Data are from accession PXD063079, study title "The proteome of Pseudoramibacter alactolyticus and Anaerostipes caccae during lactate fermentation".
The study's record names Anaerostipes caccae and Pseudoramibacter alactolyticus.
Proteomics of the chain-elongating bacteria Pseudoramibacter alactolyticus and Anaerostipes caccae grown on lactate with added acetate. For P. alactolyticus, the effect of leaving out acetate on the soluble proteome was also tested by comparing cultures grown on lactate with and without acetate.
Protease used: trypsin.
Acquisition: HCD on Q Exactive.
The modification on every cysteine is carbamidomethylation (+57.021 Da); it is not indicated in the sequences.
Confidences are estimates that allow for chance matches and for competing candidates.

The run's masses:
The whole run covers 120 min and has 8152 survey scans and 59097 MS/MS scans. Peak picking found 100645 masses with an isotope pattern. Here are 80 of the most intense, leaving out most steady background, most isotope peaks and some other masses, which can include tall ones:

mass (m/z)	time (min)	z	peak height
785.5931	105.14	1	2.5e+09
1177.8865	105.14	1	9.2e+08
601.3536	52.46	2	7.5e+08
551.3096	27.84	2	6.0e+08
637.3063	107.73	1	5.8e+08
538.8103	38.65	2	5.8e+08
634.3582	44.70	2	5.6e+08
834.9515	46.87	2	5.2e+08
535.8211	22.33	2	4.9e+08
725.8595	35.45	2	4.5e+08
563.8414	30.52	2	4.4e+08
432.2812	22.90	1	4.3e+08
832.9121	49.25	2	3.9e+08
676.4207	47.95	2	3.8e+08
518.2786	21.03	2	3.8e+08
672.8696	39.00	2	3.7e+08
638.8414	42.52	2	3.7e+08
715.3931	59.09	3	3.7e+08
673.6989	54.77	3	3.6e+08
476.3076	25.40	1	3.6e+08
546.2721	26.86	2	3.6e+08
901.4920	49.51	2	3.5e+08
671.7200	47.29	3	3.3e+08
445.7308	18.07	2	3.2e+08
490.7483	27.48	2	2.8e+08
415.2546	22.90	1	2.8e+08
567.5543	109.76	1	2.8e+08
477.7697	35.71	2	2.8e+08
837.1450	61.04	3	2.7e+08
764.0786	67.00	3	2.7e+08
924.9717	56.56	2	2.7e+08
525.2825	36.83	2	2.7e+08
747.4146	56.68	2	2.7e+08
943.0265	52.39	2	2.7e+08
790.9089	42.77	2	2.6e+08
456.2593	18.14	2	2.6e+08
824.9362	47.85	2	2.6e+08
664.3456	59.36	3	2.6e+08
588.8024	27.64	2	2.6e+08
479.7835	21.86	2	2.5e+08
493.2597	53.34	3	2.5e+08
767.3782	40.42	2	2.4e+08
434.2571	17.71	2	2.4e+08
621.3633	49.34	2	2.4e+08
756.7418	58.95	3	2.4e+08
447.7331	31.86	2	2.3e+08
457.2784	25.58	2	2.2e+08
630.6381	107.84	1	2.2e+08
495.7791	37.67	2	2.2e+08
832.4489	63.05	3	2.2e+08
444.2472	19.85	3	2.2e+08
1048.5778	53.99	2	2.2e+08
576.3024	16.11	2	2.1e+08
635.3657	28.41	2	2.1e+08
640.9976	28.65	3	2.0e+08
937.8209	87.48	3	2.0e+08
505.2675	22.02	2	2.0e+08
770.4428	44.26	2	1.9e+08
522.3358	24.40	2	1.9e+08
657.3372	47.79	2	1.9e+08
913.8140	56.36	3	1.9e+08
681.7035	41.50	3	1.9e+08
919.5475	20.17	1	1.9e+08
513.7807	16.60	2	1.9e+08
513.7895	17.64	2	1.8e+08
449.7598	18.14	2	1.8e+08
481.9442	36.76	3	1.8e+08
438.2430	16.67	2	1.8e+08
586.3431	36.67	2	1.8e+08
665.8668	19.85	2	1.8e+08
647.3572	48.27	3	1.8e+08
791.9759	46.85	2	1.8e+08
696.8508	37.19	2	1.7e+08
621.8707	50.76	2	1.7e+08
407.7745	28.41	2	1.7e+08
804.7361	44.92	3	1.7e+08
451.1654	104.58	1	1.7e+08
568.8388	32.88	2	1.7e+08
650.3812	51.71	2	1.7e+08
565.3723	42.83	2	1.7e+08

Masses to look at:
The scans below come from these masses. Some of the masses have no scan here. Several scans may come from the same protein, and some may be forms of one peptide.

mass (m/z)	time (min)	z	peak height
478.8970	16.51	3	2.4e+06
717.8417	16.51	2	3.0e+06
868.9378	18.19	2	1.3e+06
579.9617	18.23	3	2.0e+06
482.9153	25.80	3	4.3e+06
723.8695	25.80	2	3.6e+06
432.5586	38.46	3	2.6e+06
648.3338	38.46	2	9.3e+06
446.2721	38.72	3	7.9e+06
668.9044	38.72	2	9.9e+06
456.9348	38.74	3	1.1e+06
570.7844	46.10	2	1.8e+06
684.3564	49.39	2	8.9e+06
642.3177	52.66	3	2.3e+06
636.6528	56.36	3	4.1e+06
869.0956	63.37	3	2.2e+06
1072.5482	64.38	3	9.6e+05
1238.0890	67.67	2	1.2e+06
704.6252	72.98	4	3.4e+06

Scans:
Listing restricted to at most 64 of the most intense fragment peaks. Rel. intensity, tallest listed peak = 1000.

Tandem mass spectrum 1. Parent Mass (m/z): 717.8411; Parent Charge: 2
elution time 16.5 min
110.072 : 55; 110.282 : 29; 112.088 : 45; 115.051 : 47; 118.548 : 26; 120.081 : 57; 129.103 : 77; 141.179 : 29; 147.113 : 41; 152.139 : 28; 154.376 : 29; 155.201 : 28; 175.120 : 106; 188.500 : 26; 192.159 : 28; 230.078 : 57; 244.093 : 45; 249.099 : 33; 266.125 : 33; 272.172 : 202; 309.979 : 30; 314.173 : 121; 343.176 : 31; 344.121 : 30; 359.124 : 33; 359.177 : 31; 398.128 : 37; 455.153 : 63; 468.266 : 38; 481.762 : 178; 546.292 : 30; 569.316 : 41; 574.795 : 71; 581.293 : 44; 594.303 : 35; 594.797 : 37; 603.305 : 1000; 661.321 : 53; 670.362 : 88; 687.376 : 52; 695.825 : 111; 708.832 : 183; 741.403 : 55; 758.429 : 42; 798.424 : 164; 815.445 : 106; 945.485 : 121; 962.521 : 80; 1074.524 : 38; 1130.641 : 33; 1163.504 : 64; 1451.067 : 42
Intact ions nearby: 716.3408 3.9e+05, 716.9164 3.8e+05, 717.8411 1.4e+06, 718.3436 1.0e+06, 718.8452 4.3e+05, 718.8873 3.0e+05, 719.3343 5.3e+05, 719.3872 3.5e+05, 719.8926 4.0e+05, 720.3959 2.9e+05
Suggested sequence: GGDGGEFGATTGRPR
Match confidence: 99%
Source protein: Adenylosuccinate synthetase (purA, B0MBL3, Anaerostipes caccae)
Assigned peaks: 112.088 [Imm-R-NH3]; 115.051 [b(2)]; 120.081 [Imm-F]; 175.120 [y(1)]; 230.078 [b(3)]; 244.093 [int GGE]; 272.172 [y(2)]; 344.121 [b(5)]; 359.124 [int DGGE]; 455.153 [b(6)-H2O]; 468.266 [y(4)-NH3]; 481.762 [y(9)²⁺]; 546.292 [y(10)²⁺]; 569.316 [y(5)-NH3]; 574.795 [y(11)²⁺]; 594.303 [y(12)-H2O²⁺]; 594.797 [y(12)-NH3²⁺]; 603.305 [y(12)²⁺]; 670.362 [y(6)-NH3]; 708.832 [parent-H2O²⁺]; 741.403 [y(7)-NH3]; 758.429 [y(7)]; 798.424 [y(8)-NH3]; 815.445 [y(8)]; 945.485 [y(9)-NH3]; 962.521 [y(9)]; 1074.524 [y(10)-NH3]; 1163.504 [b(13)]

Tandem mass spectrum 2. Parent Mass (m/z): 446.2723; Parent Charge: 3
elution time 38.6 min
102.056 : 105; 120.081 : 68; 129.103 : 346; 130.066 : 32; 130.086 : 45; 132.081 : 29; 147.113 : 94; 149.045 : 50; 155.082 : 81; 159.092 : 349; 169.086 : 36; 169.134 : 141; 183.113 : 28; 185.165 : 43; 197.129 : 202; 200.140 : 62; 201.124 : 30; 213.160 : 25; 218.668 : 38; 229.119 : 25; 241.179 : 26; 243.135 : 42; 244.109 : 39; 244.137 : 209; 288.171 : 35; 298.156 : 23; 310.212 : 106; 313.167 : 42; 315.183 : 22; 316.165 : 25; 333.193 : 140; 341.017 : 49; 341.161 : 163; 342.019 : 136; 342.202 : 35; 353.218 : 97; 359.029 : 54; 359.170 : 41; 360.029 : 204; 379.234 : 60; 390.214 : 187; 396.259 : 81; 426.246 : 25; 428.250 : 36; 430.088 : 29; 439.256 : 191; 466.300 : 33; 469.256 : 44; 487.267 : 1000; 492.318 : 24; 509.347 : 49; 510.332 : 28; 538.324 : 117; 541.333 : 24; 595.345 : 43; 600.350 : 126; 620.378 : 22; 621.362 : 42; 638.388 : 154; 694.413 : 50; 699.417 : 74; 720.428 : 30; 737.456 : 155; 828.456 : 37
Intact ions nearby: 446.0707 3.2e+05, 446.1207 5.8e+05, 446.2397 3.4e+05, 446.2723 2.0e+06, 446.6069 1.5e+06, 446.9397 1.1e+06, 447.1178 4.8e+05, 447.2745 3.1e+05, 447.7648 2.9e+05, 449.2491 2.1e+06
Suggested sequence: AKPVIEVLPGWK
Match confidence: 99%
Source protein: Adenylosuccinate synthetase (purA, B0MBL3, Anaerostipes caccae)
Assigned peaks: 102.056 [Imm-E]; 129.103 [y(1)-H2O]; 130.086 [y(1)-NH3]; 147.113 [y(1)]; 155.082 [int PG]; 159.092 [Imm-W]; 169.134 [int PV-CO]; 183.113 [b(2)-NH3]; 185.165 [int VI-CO]; 197.129 [int PV]; 200.140 [b(2)]; 201.124 [int EV-CO]; 213.160 [int VI]; 229.119 [int EV]; 243.135 [int IE]; 244.109 [int GW]; 244.137 [y(4)²⁺]; 310.212 [int PVI]; 315.183 [y(2)-H2O]; 316.165 [y(2)-NH3]; 333.193 [y(2)]; 341.161 [int PGW]; 342.202 [int VIE]; 379.234 [b(4)-NH3]; 390.214 [y(3)]; 396.259 [b(4)]; 439.256 [int PVIE]; 469.256 [y(4)-H2O]; 487.267 [y(4)]; 492.318 [b(5)-NH3]; 509.347 [b(5)]; 538.324 [int PVIEV]; 600.350 [y(5)]; 620.378 [b(6)-H2O]; 621.362 [b(6)-NH3]; 638.388 [b(6)]; 699.417 [y(6)]; 720.428 [b(7)-NH3]; 737.456 [b(7)]; 828.456 [y(7)]

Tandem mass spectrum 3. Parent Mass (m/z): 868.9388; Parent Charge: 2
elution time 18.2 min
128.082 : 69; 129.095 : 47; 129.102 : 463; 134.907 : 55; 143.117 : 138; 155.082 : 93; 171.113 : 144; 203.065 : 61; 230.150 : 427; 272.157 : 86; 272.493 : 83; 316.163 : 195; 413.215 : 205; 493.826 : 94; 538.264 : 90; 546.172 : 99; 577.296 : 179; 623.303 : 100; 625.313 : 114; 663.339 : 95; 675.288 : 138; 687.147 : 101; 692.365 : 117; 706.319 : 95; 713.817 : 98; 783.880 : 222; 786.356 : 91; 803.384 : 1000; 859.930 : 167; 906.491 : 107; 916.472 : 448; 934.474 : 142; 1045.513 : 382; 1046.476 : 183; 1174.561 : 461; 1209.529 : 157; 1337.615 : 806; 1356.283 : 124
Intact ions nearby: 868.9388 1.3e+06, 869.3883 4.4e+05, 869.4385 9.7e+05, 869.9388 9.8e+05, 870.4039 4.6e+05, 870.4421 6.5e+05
Suggested sequence: GITKYEELPENCRK
Match confidence: 99%
Source protein: Adenylosuccinate synthetase (purA, B0MBL3, Anaerostipes caccae)
Assigned peaks: 129.102 [y(1)-H2O]; 143.117 [a(2)]; 171.113 [b(2)]; 230.150 [int TK]; 272.157 [b(3)]; 577.296 [y(4)]; 692.365 [b(6)]; 706.319 [y(5)]; 783.880 [y(12)²⁺]; 786.356 [y(6)-NH3]; 803.384 [y(6)]; 859.930 [parent-H2O²⁺]; 906.491 [a(8)]; 916.472 [y(7)]; 934.474 [b(8)]; 1045.513 [y(8)]; 1174.561 [y(9)]; 1337.615 [y(10)]

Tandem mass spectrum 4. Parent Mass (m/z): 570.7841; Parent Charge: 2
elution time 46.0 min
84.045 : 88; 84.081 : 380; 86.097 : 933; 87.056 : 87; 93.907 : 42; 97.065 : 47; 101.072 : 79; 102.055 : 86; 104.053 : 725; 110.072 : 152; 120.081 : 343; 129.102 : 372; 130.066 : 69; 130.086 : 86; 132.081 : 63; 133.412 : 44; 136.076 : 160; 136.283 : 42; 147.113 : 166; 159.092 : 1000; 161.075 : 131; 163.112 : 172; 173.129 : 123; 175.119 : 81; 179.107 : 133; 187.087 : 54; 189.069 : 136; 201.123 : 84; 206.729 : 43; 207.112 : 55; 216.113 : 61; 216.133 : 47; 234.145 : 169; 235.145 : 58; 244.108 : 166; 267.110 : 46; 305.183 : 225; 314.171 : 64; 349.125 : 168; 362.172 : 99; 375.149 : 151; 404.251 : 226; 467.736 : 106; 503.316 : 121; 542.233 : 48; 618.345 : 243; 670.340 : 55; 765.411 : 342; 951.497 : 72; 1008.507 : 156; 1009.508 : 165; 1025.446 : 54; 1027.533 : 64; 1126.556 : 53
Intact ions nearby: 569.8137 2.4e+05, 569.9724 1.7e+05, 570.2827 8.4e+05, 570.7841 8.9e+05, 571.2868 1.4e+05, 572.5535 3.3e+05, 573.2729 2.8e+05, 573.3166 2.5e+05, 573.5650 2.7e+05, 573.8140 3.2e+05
Suggested sequence: MGWFDVVASK isolated at M+1
Match confidence: 99%
Source protein: Adenylosuccinate synthetase (purA, B0MBL3, Anaerostipes caccae)
Assigned peaks: 84.081 [Imm-K-NH3]; 104.053 [Imm-M]; 120.081 [Imm-F]; 129.102 [y(1)-H2O]; 130.086 [y(1)-NH3]; 147.113 [y(1)]; 159.092 [Imm-W]; 161.075 [a(2)]; 189.069 [b(2)]; 216.113 [int GW-CO]; 216.133 [y(2)-H2O]; 234.145 [y(2)]; 244.108 [int GW]; 305.183 [y(3)]; 314.171 [int DVV]; 362.172 [int FDV]; 375.149 [b(3)]; 404.251 [y(4)]; 467.736 [y(8)-NH3²⁺]; 503.316 [y(5)]; 618.345 [y(6)]; 765.411 [y(7)]; 951.497 [y(8)]; 1008.507 [y(9)]; 1009.508 [y(9) iso1]

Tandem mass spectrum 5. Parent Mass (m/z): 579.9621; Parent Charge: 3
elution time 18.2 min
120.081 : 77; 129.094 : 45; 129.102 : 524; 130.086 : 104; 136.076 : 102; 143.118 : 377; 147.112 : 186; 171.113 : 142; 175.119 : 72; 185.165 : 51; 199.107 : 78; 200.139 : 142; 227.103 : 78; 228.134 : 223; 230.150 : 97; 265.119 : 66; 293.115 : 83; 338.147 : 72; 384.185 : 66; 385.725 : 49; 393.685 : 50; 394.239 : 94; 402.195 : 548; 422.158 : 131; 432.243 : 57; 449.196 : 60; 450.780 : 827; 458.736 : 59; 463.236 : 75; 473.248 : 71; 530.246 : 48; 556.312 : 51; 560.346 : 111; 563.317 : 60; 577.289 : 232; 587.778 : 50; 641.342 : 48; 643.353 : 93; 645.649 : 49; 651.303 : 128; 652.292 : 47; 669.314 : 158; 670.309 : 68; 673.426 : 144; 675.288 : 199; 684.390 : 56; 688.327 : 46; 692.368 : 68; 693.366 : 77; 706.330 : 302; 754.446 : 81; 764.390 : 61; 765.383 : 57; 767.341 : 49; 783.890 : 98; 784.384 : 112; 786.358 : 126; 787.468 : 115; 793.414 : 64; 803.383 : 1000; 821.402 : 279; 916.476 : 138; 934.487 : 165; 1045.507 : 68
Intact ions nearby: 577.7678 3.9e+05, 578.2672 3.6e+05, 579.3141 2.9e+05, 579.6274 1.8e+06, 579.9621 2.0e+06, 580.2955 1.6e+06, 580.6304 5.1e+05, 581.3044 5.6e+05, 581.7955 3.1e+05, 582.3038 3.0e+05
Suggested sequence: GITKYEELPENCRK isolated at M+1
Match confidence: 99%
Source protein: Adenylosuccinate synthetase (purA, B0MBL3, Anaerostipes caccae)
Assigned peaks: 129.102 [y(1)-H2O]; 130.086 [y(1)-NH3]; 136.076 [Imm-Y]; 143.118 [a(2)]; 147.112 [y(1)]; 171.113 [b(2)]; 199.107 [int PE-CO]; 227.103 [int PE]; 230.150 [int TK]; 265.119 [int YE-CO]; 293.115 [int YE]; 393.685 [y(6)-NH3²⁺]; 402.195 [y(6)²⁺]; 422.158 [int YEE]; 458.736 [y(7)²⁺]; 563.317 [b(5)]; 577.289 [y(4)]; 587.778 [y(9)²⁺]; 669.314 [y(10)²⁺]; 688.327 [y(5)-H2O]; 692.368 [b(6)]; 693.366 [b(6) iso1]; 706.330 [y(5)]; 783.890 [y(12)²⁺]; 784.384 [y(12)²⁺ iso1]; 786.358 [y(6)-NH3]; 793.414 [a(7)]; 803.383 [y(6)]; 821.402 [b(7)]; 916.476 [y(7)]; 934.487 [b(8)]; 1045.507 [y(8)]

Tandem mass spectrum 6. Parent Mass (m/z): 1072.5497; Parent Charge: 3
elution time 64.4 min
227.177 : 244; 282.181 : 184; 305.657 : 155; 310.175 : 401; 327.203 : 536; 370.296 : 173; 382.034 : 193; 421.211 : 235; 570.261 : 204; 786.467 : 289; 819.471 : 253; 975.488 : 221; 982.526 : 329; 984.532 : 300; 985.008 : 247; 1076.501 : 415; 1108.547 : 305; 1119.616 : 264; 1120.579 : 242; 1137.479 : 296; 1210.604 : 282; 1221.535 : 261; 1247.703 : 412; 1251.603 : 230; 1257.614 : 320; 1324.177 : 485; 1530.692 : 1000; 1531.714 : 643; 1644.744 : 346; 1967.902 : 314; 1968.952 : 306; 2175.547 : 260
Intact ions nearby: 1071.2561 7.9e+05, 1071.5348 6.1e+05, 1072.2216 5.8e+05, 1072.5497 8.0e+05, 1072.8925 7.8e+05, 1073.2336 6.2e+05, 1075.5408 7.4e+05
Suggested sequence: NVLLEHLYHKPLLN(+0.98)PDELYETLMEYK
Match confidence: 85%
Other candidates: NVLLEHLYHKPLLNPDELYETLMEYK isolated at M+1, 5%
Source protein: Adenylosuccinate synthetase (purA, B0MBL3, Anaerostipes caccae)
Assigned peaks for the first candidate: 227.177 [int LL]; 310.175 [y(2)]; 327.203 [b(3)]; 421.211 [y(3)-H2O]; 570.261 [y(4)]; 819.471 [b(7)]; 982.526 [b(8)]; 1076.501 [y(8)]; 1108.547 [y(18)-H2O²⁺]; 1119.616 [b(9)]; 1247.703 [b(10)]; 1324.177 [y(21)²⁺]; 1530.692 [y(12)]; 1968.952 [y(16)]

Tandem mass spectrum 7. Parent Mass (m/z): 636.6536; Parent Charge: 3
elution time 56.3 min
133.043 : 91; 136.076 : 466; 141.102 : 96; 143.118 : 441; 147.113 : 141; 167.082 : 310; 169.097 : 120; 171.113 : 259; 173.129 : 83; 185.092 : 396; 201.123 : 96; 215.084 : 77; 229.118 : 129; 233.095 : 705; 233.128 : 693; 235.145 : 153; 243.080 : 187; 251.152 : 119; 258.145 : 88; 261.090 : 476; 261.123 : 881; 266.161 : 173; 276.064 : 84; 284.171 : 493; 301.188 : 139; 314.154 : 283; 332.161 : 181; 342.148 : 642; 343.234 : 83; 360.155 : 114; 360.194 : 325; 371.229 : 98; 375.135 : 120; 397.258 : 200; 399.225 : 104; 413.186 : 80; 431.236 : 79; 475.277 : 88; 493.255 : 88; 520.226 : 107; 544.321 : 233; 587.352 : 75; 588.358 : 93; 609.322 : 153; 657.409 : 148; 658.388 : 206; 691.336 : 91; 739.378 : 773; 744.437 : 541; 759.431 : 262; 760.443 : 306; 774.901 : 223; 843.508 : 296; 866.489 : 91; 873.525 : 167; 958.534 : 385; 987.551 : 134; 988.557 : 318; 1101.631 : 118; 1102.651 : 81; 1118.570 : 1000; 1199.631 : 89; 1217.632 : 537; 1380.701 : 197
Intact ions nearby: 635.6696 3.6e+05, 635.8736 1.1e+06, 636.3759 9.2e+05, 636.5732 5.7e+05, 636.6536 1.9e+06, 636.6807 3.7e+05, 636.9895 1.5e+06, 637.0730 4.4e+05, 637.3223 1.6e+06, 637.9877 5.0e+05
Suggested sequence: EMVAPYVCDVSLFLHK
Match confidence: 99%
Source protein: Adenylosuccinate synthetase (purA, B0MBL3, Anaerostipes caccae)
Assigned peaks: 133.043 [Imm-C(cam)]; 136.076 [Imm-Y]; 141.102 [int AP-CO]; 147.113 [y(1)]; 169.097 [int AP]; 173.129 [int SL-CO]; 201.123 [int SL]; 233.095 [a(2)]; 233.128 [int PY-CO]; 243.080 [b(2)-H2O]; 251.152 [int LH]; 261.090 [b(2)]; 261.123 [int PY]; 266.161 [y(2)-H2O]; 276.064 [int CD]; 284.171 [y(2)]; 332.161 [a(3)]; 342.148 [b(3)-H2O]; 360.155 [b(3)]; 360.194 [int PYV]; 375.135 [int VCD]; 397.258 [y(3)]; 413.186 [b(4)-H2O]; 520.226 [int PYVC]; 544.321 [y(4)]; 609.322 [y(10)²⁺]; 657.409 [y(5)]; 739.378 [y(12)²⁺]; 744.437 [y(6)]; 774.901 [y(13)²⁺]; 843.508 [y(7)]; 958.534 [y(8)]; 1118.570 [y(9)]; 1199.631 [y(10)-H2O]; 1217.632 [y(10)]; 1380.701 [y(11)]
Probable second peptide in the scan: GILDLTALELGR (2+), giving 171.113 [b(2)]; 399.225 [b(4)]; 587.352 [y(5)]; 658.388 [y(6)]; 759.431 [y(7)]; 987.551 [y(9)]

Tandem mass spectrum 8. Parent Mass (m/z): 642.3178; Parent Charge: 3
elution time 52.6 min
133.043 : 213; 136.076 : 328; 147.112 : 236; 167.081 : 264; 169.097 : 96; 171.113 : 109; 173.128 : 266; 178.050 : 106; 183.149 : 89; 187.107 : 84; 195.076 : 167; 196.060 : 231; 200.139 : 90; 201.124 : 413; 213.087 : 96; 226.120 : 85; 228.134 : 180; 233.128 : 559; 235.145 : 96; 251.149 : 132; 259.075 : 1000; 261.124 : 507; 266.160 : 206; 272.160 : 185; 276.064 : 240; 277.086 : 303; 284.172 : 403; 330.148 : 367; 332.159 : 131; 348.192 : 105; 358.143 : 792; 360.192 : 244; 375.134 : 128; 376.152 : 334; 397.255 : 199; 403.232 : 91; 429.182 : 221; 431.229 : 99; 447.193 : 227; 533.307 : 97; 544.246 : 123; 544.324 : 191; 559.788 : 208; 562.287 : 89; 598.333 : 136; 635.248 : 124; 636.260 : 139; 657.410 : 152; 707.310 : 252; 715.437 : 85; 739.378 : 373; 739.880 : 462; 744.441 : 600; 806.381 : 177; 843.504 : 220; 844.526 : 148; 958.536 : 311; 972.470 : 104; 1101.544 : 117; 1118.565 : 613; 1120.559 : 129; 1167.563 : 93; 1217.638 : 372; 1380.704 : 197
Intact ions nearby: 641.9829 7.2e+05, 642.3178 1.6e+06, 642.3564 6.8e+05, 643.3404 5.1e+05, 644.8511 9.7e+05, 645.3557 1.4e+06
Suggested sequence: EM(+15.99)VAPYVCDVSLFLHK isolated at M+1
Match confidence: 99%
Source protein: Adenylosuccinate synthetase (purA, B0MBL3, Anaerostipes caccae)
Assigned peaks: 133.043 [Imm-C(cam)]; 136.076 [Imm-Y]; 147.112 [y(1)]; 169.097 [int AP]; 171.113 [int VA]; 173.128 [int SL-CO]; 187.107 [int VS]; 201.124 [int SL]; 213.087 [b(2)-CH4SO]; 233.128 [int PY-CO]; 251.149 [int LH]; 259.075 [b(2)-H2O]; 261.124 [int PY]; 266.160 [y(2)-H2O]; 276.064 [int CD]; 277.086 [b(2)]; 284.172 [y(2)]; 332.159 [int APY]; 348.192 [int SLF]; 358.143 [b(3)-H2O]; 360.192 [int PYV]; 375.134 [int VCD]; 376.152 [b(3)]; 397.255 [y(3)]; 429.182 [b(4)-H2O]; 431.229 [int VAPY]; 447.193 [b(4)]; 544.246 [b(5)]; 544.324 [y(4)]; 559.788 [y(9)²⁺]; 635.248 [int PYVCD]; 657.410 [y(5)]; 707.310 [b(6)]; 739.378 [y(12)²⁺]; 739.880 [y(12)²⁺ iso1]; 744.441 [y(6)]; 806.381 [b(7)]; 843.504 [y(7)]; 958.536 [y(8)]; 1101.544 [y(9)-NH3]; 1118.565 [y(9)]; 1217.638 [y(10)]; 1380.704 [y(11)]

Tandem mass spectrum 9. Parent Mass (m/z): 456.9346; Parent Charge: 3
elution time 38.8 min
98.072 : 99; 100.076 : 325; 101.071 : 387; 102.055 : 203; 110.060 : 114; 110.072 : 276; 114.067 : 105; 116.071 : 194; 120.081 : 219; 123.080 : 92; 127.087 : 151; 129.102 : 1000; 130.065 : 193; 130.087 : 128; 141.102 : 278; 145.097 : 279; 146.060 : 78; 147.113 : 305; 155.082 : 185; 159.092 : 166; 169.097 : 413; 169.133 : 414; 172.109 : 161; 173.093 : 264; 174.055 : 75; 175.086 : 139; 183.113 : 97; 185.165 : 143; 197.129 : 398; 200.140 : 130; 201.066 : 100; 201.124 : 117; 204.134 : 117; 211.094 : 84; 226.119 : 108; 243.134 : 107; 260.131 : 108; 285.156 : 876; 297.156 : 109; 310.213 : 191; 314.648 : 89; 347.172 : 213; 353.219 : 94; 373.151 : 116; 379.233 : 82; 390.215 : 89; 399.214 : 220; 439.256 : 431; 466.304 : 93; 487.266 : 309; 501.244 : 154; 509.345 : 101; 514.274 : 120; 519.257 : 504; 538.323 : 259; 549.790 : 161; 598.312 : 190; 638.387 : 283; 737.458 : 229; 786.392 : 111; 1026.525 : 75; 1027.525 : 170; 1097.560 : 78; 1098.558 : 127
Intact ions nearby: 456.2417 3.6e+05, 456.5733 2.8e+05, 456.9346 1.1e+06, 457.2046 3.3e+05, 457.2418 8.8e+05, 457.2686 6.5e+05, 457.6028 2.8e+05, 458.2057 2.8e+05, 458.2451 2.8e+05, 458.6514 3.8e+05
Against scan 2, this peptide measures about 31.99 Da heavier. Shared peaks include scan 2's b(2), b(5), b(6), b(7) and y(1). Shifted by that mass, divided by the ion's charge: that scan's y(4) to 519.257, y(4)²⁺ to 260.131.
Suggested sequence: AKPVIEVLPGW(+31.99)K
Match confidence: 80%
Source protein: Adenylosuccinate synthetase (purA, B0MBL3, Anaerostipes caccae), if the peptide is right
Assigned peaks: 102.055 [Imm-E]; 129.102 [y(1)-H2O]; 130.087 [y(1)-NH3]; 147.113 [y(1)]; 159.092 [Imm-W]; 183.113 [b(2)-NH3]; 200.140 [b(2)]; 260.131 [y(4)²⁺]; 347.172 [y(2)-H2O]; 379.233 [b(4)-NH3]; 487.266 [y(8)²⁺]; 501.244 [y(4)-H2O]; 509.345 [b(5)]; 519.257 [y(4)]; 638.387 [b(6)]; 737.458 [b(7)]

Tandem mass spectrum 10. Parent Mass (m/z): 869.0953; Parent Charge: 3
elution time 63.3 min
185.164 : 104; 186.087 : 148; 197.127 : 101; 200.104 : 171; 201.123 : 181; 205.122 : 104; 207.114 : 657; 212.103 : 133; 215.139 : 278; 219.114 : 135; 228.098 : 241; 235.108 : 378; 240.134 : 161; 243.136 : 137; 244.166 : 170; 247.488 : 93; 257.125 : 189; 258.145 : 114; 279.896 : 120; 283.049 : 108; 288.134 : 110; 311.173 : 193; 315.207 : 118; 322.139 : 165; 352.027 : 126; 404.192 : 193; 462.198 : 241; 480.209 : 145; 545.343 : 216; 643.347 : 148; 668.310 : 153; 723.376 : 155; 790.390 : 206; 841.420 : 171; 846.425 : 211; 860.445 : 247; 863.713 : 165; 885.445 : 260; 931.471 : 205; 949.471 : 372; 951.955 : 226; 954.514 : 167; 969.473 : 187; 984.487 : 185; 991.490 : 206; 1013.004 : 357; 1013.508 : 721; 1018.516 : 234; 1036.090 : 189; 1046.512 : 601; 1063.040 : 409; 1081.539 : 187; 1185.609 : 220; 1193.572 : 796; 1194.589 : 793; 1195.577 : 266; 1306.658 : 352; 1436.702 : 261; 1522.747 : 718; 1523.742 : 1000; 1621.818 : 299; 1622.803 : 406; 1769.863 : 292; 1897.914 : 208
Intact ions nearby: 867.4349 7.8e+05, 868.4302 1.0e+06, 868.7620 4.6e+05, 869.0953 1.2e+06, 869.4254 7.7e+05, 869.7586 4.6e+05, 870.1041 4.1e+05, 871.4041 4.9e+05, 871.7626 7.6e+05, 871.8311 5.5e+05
Suggested sequence: AYSSAVGAGAFVSEIFGEEADELRK isolated at M+2
Match confidence: 99%
Source protein: Adenylosuccinate synthetase (purA, B0MBL3, Anaerostipes caccae)
Assigned peaks: 186.087 [int GAG]; 200.104 [int AGA]; 207.114 [a(2)]; 235.108 [b(2)]; 240.134 [int SAV-H2O]; 257.125 [int GAGA]; 258.145 [int SAV]; 322.139 [b(3)]; 462.198 [b(5)-H2O]; 480.209 [b(5)]; 545.343 [y(4)]; 643.347 [y(5)-NH3]; 790.390 [y(23)³⁺]; 860.445 [y(7)]; 984.487 [y(18)²⁺]; 1013.004 [y(19)²⁺]; 1013.508 [y(19)²⁺ iso1]; 1046.512 [y(9)]; 1081.539 [b(12)]; 1193.572 [y(10)]; 1306.658 [y(11)]; 1522.747 [y(13)]; 1523.742 [y(13) iso1]; 1621.818 [y(14)]

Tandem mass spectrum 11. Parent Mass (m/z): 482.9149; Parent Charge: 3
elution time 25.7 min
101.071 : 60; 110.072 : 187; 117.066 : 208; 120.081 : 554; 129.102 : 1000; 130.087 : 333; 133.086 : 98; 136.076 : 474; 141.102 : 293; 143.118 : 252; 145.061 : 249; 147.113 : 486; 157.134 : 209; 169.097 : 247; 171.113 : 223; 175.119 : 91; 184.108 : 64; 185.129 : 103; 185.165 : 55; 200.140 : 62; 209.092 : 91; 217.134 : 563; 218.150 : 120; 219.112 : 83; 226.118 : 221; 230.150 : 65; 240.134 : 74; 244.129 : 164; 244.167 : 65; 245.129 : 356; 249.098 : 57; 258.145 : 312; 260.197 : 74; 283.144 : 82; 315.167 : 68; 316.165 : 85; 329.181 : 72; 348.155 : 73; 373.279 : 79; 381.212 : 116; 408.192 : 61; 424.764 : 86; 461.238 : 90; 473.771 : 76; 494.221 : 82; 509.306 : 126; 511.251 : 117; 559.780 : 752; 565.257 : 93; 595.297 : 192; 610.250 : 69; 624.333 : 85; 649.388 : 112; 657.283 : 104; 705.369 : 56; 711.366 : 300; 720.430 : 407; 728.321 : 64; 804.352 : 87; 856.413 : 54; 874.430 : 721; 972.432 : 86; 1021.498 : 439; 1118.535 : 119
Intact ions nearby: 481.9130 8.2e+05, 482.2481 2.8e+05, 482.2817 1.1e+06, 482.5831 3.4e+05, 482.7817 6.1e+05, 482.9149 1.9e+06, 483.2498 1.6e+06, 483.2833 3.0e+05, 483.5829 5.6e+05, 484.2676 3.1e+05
Suggested sequence: SGIAPFYSDKYAK
Match confidence: 99%
Source protein: Adenylosuccinate synthetase (purA, B0MBL3, Anaerostipes caccae)
Assigned peaks: 117.066 [a(2)]; 120.081 [Imm-F]; 129.102 [y(1)-H2O]; 130.087 [y(1)-NH3]; 136.076 [Imm-Y]; 141.102 [int AP-CO]; 143.118 [int GI-CO]; 145.061 [b(2)]; 147.113 [y(1)]; 157.134 [int IA-CO]; 169.097 [int AP]; 171.113 [int GI]; 185.129 [int IA]; 200.140 [y(2)-H2O]; 217.134 [int PF-CO]; 218.150 [y(2)]; 230.150 [a(3)]; 240.134 [b(3)-H2O]; 245.129 [int PF]; 258.145 [b(3)]; 316.165 [int APF]; 329.181 [b(4)]; 381.212 [y(3)]; 408.192 [int PFY]; 494.221 [int YSDK]; 509.306 [y(4)]; 511.251 [y(8)²⁺]; 559.780 [y(9)²⁺]; 595.297 [y(10)²⁺]; 610.250 [int PFYSD]; 624.333 [y(5)]; 711.366 [y(6)]; 856.413 [y(7)-H2O]; 874.430 [y(7)]; 1021.498 [y(8)]
Probable second peptide in the scan: DKAFELLK (2+), giving 244.129 [b(2)]; 260.197 [y(2)]; 315.167 [b(3)]; 373.279 [y(3)]; 649.388 [y(5)]; 720.430 [y(6)]

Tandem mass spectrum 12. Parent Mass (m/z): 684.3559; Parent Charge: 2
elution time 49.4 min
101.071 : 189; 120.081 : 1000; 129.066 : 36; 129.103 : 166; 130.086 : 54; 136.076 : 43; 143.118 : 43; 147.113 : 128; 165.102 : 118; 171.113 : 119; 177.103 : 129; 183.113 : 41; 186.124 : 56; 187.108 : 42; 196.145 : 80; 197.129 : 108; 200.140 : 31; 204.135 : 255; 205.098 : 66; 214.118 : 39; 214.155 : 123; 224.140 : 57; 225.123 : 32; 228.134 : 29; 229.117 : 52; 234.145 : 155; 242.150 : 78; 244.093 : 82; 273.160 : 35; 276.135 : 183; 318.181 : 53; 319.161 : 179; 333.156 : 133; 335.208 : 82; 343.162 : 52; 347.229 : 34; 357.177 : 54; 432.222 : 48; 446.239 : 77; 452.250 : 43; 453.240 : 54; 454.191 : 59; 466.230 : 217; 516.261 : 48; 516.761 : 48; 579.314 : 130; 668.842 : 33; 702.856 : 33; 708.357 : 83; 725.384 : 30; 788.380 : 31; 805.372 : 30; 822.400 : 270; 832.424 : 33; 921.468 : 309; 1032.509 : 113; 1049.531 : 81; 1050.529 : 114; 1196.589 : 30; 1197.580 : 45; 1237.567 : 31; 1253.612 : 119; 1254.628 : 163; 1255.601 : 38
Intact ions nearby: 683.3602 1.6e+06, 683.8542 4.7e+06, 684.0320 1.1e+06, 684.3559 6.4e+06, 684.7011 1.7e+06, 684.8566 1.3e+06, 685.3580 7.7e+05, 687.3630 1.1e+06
Suggested sequence: IGFQVNELFDGK isolated at M+1
Match confidence: 99%
Source protein: Adenylosuccinate synthetase (purA, B0MBL3, Anaerostipes caccae)
Assigned peaks: 101.071 [Imm-Q]; 120.081 [Imm-F]; 129.103 [y(1)-H2O]; 130.086 [y(1)-NH3]; 143.118 [a(2)]; 147.113 [y(1)]; 171.113 [b(2)]; 177.103 [int GF-CO]; 186.124 [y(2)-H2O]; 187.108 [y(2)-NH3]; 200.140 [int QV-CO]; 204.135 [y(2)]; 205.098 [int GF]; 214.118 [int VN]; 228.134 [int QV]; 244.093 [int NE]; 276.135 [int FQ]; 318.181 [b(3)]; 319.161 [y(3)]; 333.156 [int GFQ]; 343.162 [int VNE]; 357.177 [int NEL]; 432.222 [int GFQV]; 446.239 [b(4)]; 466.230 [y(4)]; 516.261 [y(9)-H2O²⁺]; 516.761 [y(9)-H2O²⁺ iso1]; 579.314 [y(5)]; 708.357 [y(6)]; 805.372 [y(7)-NH3]; 822.400 [y(7)]; 921.468 [y(8)]; 1032.509 [y(9)-NH3]; 1049.531 [y(9)]; 1050.529 [y(9) iso1]; 1196.589 [y(10)]; 1253.612 [y(11)]

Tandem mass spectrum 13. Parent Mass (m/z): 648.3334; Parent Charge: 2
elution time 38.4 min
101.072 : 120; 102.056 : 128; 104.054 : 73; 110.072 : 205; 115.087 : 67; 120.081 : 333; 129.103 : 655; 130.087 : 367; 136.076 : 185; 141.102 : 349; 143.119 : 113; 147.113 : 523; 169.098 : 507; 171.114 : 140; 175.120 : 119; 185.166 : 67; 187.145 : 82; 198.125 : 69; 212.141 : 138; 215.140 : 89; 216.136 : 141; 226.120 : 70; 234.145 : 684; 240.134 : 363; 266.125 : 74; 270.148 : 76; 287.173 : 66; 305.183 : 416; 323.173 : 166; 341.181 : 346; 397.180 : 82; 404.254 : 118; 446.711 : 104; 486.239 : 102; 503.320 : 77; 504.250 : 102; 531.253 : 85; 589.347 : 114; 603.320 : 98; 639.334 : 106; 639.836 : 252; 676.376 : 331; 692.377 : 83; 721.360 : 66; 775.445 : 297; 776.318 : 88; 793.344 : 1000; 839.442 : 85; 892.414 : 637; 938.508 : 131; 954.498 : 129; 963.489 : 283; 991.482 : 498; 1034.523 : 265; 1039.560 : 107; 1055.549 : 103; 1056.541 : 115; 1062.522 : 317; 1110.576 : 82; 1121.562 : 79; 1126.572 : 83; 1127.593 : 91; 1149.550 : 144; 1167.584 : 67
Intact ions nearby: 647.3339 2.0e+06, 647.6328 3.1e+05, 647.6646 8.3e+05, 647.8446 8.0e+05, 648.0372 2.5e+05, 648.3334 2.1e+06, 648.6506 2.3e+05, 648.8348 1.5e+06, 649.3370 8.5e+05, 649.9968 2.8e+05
Suggested sequence: RMGWFDVVASK
Match confidence: 99%
Source protein: Adenylosuccinate synthetase (purA, B0MBL3, Anaerostipes caccae)
Assigned peaks: 104.054 [Imm-M]; 120.081 [Imm-F]; 129.103 [y(1)-H2O]; 130.087 [y(1)-NH3]; 143.119 [int VA-CO]; 147.113 [y(1)]; 171.114 [int VA]; 216.136 [y(2)-H2O]; 234.145 [y(2)]; 287.173 [y(3)-H2O]; 305.183 [y(3)]; 397.180 [b(6)²⁺]; 404.254 [y(4)]; 446.711 [b(7)²⁺]; 503.320 [y(5)]; 531.253 [b(4)]; 639.334 [parent-H2O²⁺]; 776.318 [b(6)-NH3]; 793.344 [b(6)]; 892.414 [b(7)]; 963.489 [a(8)]; 991.482 [b(8)]; 1034.523 [a(9)]; 1062.522 [b(9)]; 1121.562 [a(10)]; 1149.550 [b(10)]

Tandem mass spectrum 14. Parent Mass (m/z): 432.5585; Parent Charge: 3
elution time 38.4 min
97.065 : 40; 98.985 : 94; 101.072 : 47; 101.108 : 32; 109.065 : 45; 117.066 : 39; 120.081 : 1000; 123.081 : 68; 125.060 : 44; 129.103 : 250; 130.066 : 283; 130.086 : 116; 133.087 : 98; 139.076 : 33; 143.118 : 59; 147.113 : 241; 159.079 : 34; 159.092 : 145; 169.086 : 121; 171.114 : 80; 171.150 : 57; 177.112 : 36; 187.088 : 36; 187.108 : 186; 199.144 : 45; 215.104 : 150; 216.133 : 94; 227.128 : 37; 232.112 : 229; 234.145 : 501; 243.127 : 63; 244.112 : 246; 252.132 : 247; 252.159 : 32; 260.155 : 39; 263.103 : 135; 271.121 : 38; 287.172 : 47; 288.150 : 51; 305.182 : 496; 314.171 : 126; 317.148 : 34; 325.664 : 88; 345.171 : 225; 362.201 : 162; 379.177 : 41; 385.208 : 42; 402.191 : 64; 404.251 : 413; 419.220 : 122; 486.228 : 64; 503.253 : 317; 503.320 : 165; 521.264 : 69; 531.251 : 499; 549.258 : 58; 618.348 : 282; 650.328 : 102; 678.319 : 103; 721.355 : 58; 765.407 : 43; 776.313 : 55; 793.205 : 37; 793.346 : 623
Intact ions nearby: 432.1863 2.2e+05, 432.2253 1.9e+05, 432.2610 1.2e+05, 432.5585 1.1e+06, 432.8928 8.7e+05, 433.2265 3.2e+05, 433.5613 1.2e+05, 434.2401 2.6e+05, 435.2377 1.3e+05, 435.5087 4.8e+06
The same neutral mass as scan 13, at another charge and at about the same time. Shared peaks include that scan's b(4), b(6), y(1), y(2), y(3), y(4) and y(5).
Suggested sequence: RMGWFDVVASK
Match confidence: 99%
Source protein: Adenylosuccinate synthetase (purA, B0MBL3, Anaerostipes caccae)
Assigned peaks: 101.108 [Imm-K]; 120.081 [Imm-F]; 129.103 [y(1)-H2O]; 130.086 [y(1)-NH3]; 143.118 [int VA-CO]; 147.113 [y(1)]; 159.092 [Imm-W]; 171.114 [int VA]; 171.150 [int VV-CO]; 187.108 [int DV-CO]; 199.144 [int VV]; 215.104 [int DV]; 216.133 [y(2)-H2O]; 234.145 [y(2)]; 260.155 [a(2)]; 263.103 [int FD]; 271.121 [b(2)-NH3]; 287.172 [y(3)-H2O]; 288.150 [b(2)]; 305.182 [y(3)]; 314.171 [int DVV]; 345.171 [b(3)]; 385.208 [int DVVA]; 404.251 [y(4)]; 503.253 [a(4)]; 503.320 [y(5)]; 531.251 [b(4)]; 618.348 [y(6)]; 650.328 [a(5)]; 678.319 [b(5)]; 776.313 [b(6)-NH3]; 793.346 [b(6)]

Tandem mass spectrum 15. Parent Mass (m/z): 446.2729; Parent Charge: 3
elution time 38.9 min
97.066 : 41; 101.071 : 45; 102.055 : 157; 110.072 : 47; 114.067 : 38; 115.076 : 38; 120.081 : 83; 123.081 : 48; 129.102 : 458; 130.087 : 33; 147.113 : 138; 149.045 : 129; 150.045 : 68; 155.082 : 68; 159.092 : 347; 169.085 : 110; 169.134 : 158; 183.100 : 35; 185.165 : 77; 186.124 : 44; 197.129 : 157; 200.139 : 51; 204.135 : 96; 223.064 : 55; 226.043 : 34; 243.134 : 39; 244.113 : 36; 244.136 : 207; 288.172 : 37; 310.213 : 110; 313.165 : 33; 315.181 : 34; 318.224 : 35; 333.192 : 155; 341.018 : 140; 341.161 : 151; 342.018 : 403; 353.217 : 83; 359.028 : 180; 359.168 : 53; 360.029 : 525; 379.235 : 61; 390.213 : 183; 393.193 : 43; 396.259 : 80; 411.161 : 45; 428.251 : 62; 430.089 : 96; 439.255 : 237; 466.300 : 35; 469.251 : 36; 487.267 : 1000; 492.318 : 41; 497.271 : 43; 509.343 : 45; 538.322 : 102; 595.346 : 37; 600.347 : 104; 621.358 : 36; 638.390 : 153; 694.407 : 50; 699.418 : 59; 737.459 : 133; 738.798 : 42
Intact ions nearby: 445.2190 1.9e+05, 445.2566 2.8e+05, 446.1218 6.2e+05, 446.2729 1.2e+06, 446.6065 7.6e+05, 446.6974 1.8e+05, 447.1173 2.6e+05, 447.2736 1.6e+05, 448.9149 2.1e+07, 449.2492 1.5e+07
Same precursor as scan 2 and at about the same time. Recurring here: that scan's b(7), y(1), y(2), y(3), y(4), y(4)²⁺, y(5) and y(6).
Suggested sequence: AKPVIEVLPGWK
Match confidence: 99%
Source protein: Adenylosuccinate synthetase (purA, B0MBL3, Anaerostipes caccae)
Assigned peaks: 102.055 [Imm-E]; 129.102 [y(1)-H2O]; 130.087 [y(1)-NH3]; 147.113 [y(1)]; 159.092 [Imm-W]; 200.139 [b(2)]; 244.136 [y(4)²⁺]; 310.213 [int PVI]; 315.181 [y(2)-H2O]; 333.192 [y(2)]; 341.161 [int PGW]; 379.235 [b(4)-NH3]; 390.213 [y(3)]; 396.259 [b(4)]; 439.255 [int PVIE]; 487.267 [y(4)]; 492.318 [b(5)-NH3]; 509.343 [b(5)]; 538.322 [int PVIEV]; 600.347 [y(5)]; 621.358 [b(6)-NH3]; 638.390 [b(6)]; 699.418 [y(6)]; 737.459 [b(7)]

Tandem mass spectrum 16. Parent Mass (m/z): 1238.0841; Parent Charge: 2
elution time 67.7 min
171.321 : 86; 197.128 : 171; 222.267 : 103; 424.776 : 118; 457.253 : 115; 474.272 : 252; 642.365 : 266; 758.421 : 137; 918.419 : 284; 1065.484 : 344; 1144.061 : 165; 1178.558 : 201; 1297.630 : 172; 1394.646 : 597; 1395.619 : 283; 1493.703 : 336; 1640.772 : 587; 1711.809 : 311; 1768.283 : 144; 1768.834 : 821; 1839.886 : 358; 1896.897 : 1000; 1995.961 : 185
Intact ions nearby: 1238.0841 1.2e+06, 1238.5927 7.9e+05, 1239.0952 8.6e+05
Suggested sequence: AYSSAVGAGAFVSEIFGEEADELR
Match confidence: 90%
Source protein: Adenylosuccinate synthetase (purA, B0MBL3, Anaerostipes caccae)
Assigned peaks: 918.419 [y(8)]; 1065.484 [y(9)]; 1178.558 [y(10)]; 1297.630 [b(14)]; 1394.646 [y(12)]; 1493.703 [y(13)]; 1640.772 [y(14)]; 1711.809 [y(15)]; 1768.834 [y(16)]; 1839.886 [y(17)]; 1896.897 [y(18)]; 1995.961 [y(19)]

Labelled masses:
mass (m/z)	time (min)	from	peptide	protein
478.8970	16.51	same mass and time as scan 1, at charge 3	GGDGGEFGATTGRPR	purA
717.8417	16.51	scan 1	GGDGGEFGATTGRPR	purA
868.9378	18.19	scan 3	GITKYEELPENCRK	purA
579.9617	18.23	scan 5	GITKYEELPENCRK isolated at M+1	purA
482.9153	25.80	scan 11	SGIAPFYSDKYAK	purA
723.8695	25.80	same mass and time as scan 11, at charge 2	SGIAPFYSDKYAK	purA
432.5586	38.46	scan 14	RMGWFDVVASK	purA
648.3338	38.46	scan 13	RMGWFDVVASK	purA
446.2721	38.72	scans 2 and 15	AKPVIEVLPGWK	purA
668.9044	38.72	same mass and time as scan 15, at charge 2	AKPVIEVLPGWK	purA
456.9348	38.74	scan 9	AKPVIEVLPGW(+31.99)K (uncertain)	purA, if the peptide is right
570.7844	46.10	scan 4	MGWFDVVASK isolated at M+1	purA
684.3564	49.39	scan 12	IGFQVNELFDGK isolated at M+1	purA
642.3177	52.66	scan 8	EM(+15.99)VAPYVCDVSLFLHK isolated at M+1	purA
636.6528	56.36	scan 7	EMVAPYVCDVSLFLHK	purA
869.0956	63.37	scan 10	AYSSAVGAGAFVSEIFGEEADELRK isolated at M+2	purA
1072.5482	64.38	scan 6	NVLLEHLYHKPLLN(+0.98)PDELYETLMEYK	purA
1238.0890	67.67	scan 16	AYSSAVGAGAFVSEIFGEEADELR	purA
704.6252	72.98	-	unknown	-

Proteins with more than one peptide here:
- Scans 1, 2, 3, 4, 5, 6, 7, 8, 10, 11, 12, 13, 14, 15 and 16: 11 peptides of Adenylosuccinate synthetase (purA, B0MBL3, Anaerostipes caccae). These scans cover residues 129-153, 167-208, 266-290, 292-317, 367-378 and 383-396 of its 428 residues. Scan 9 may belong here too.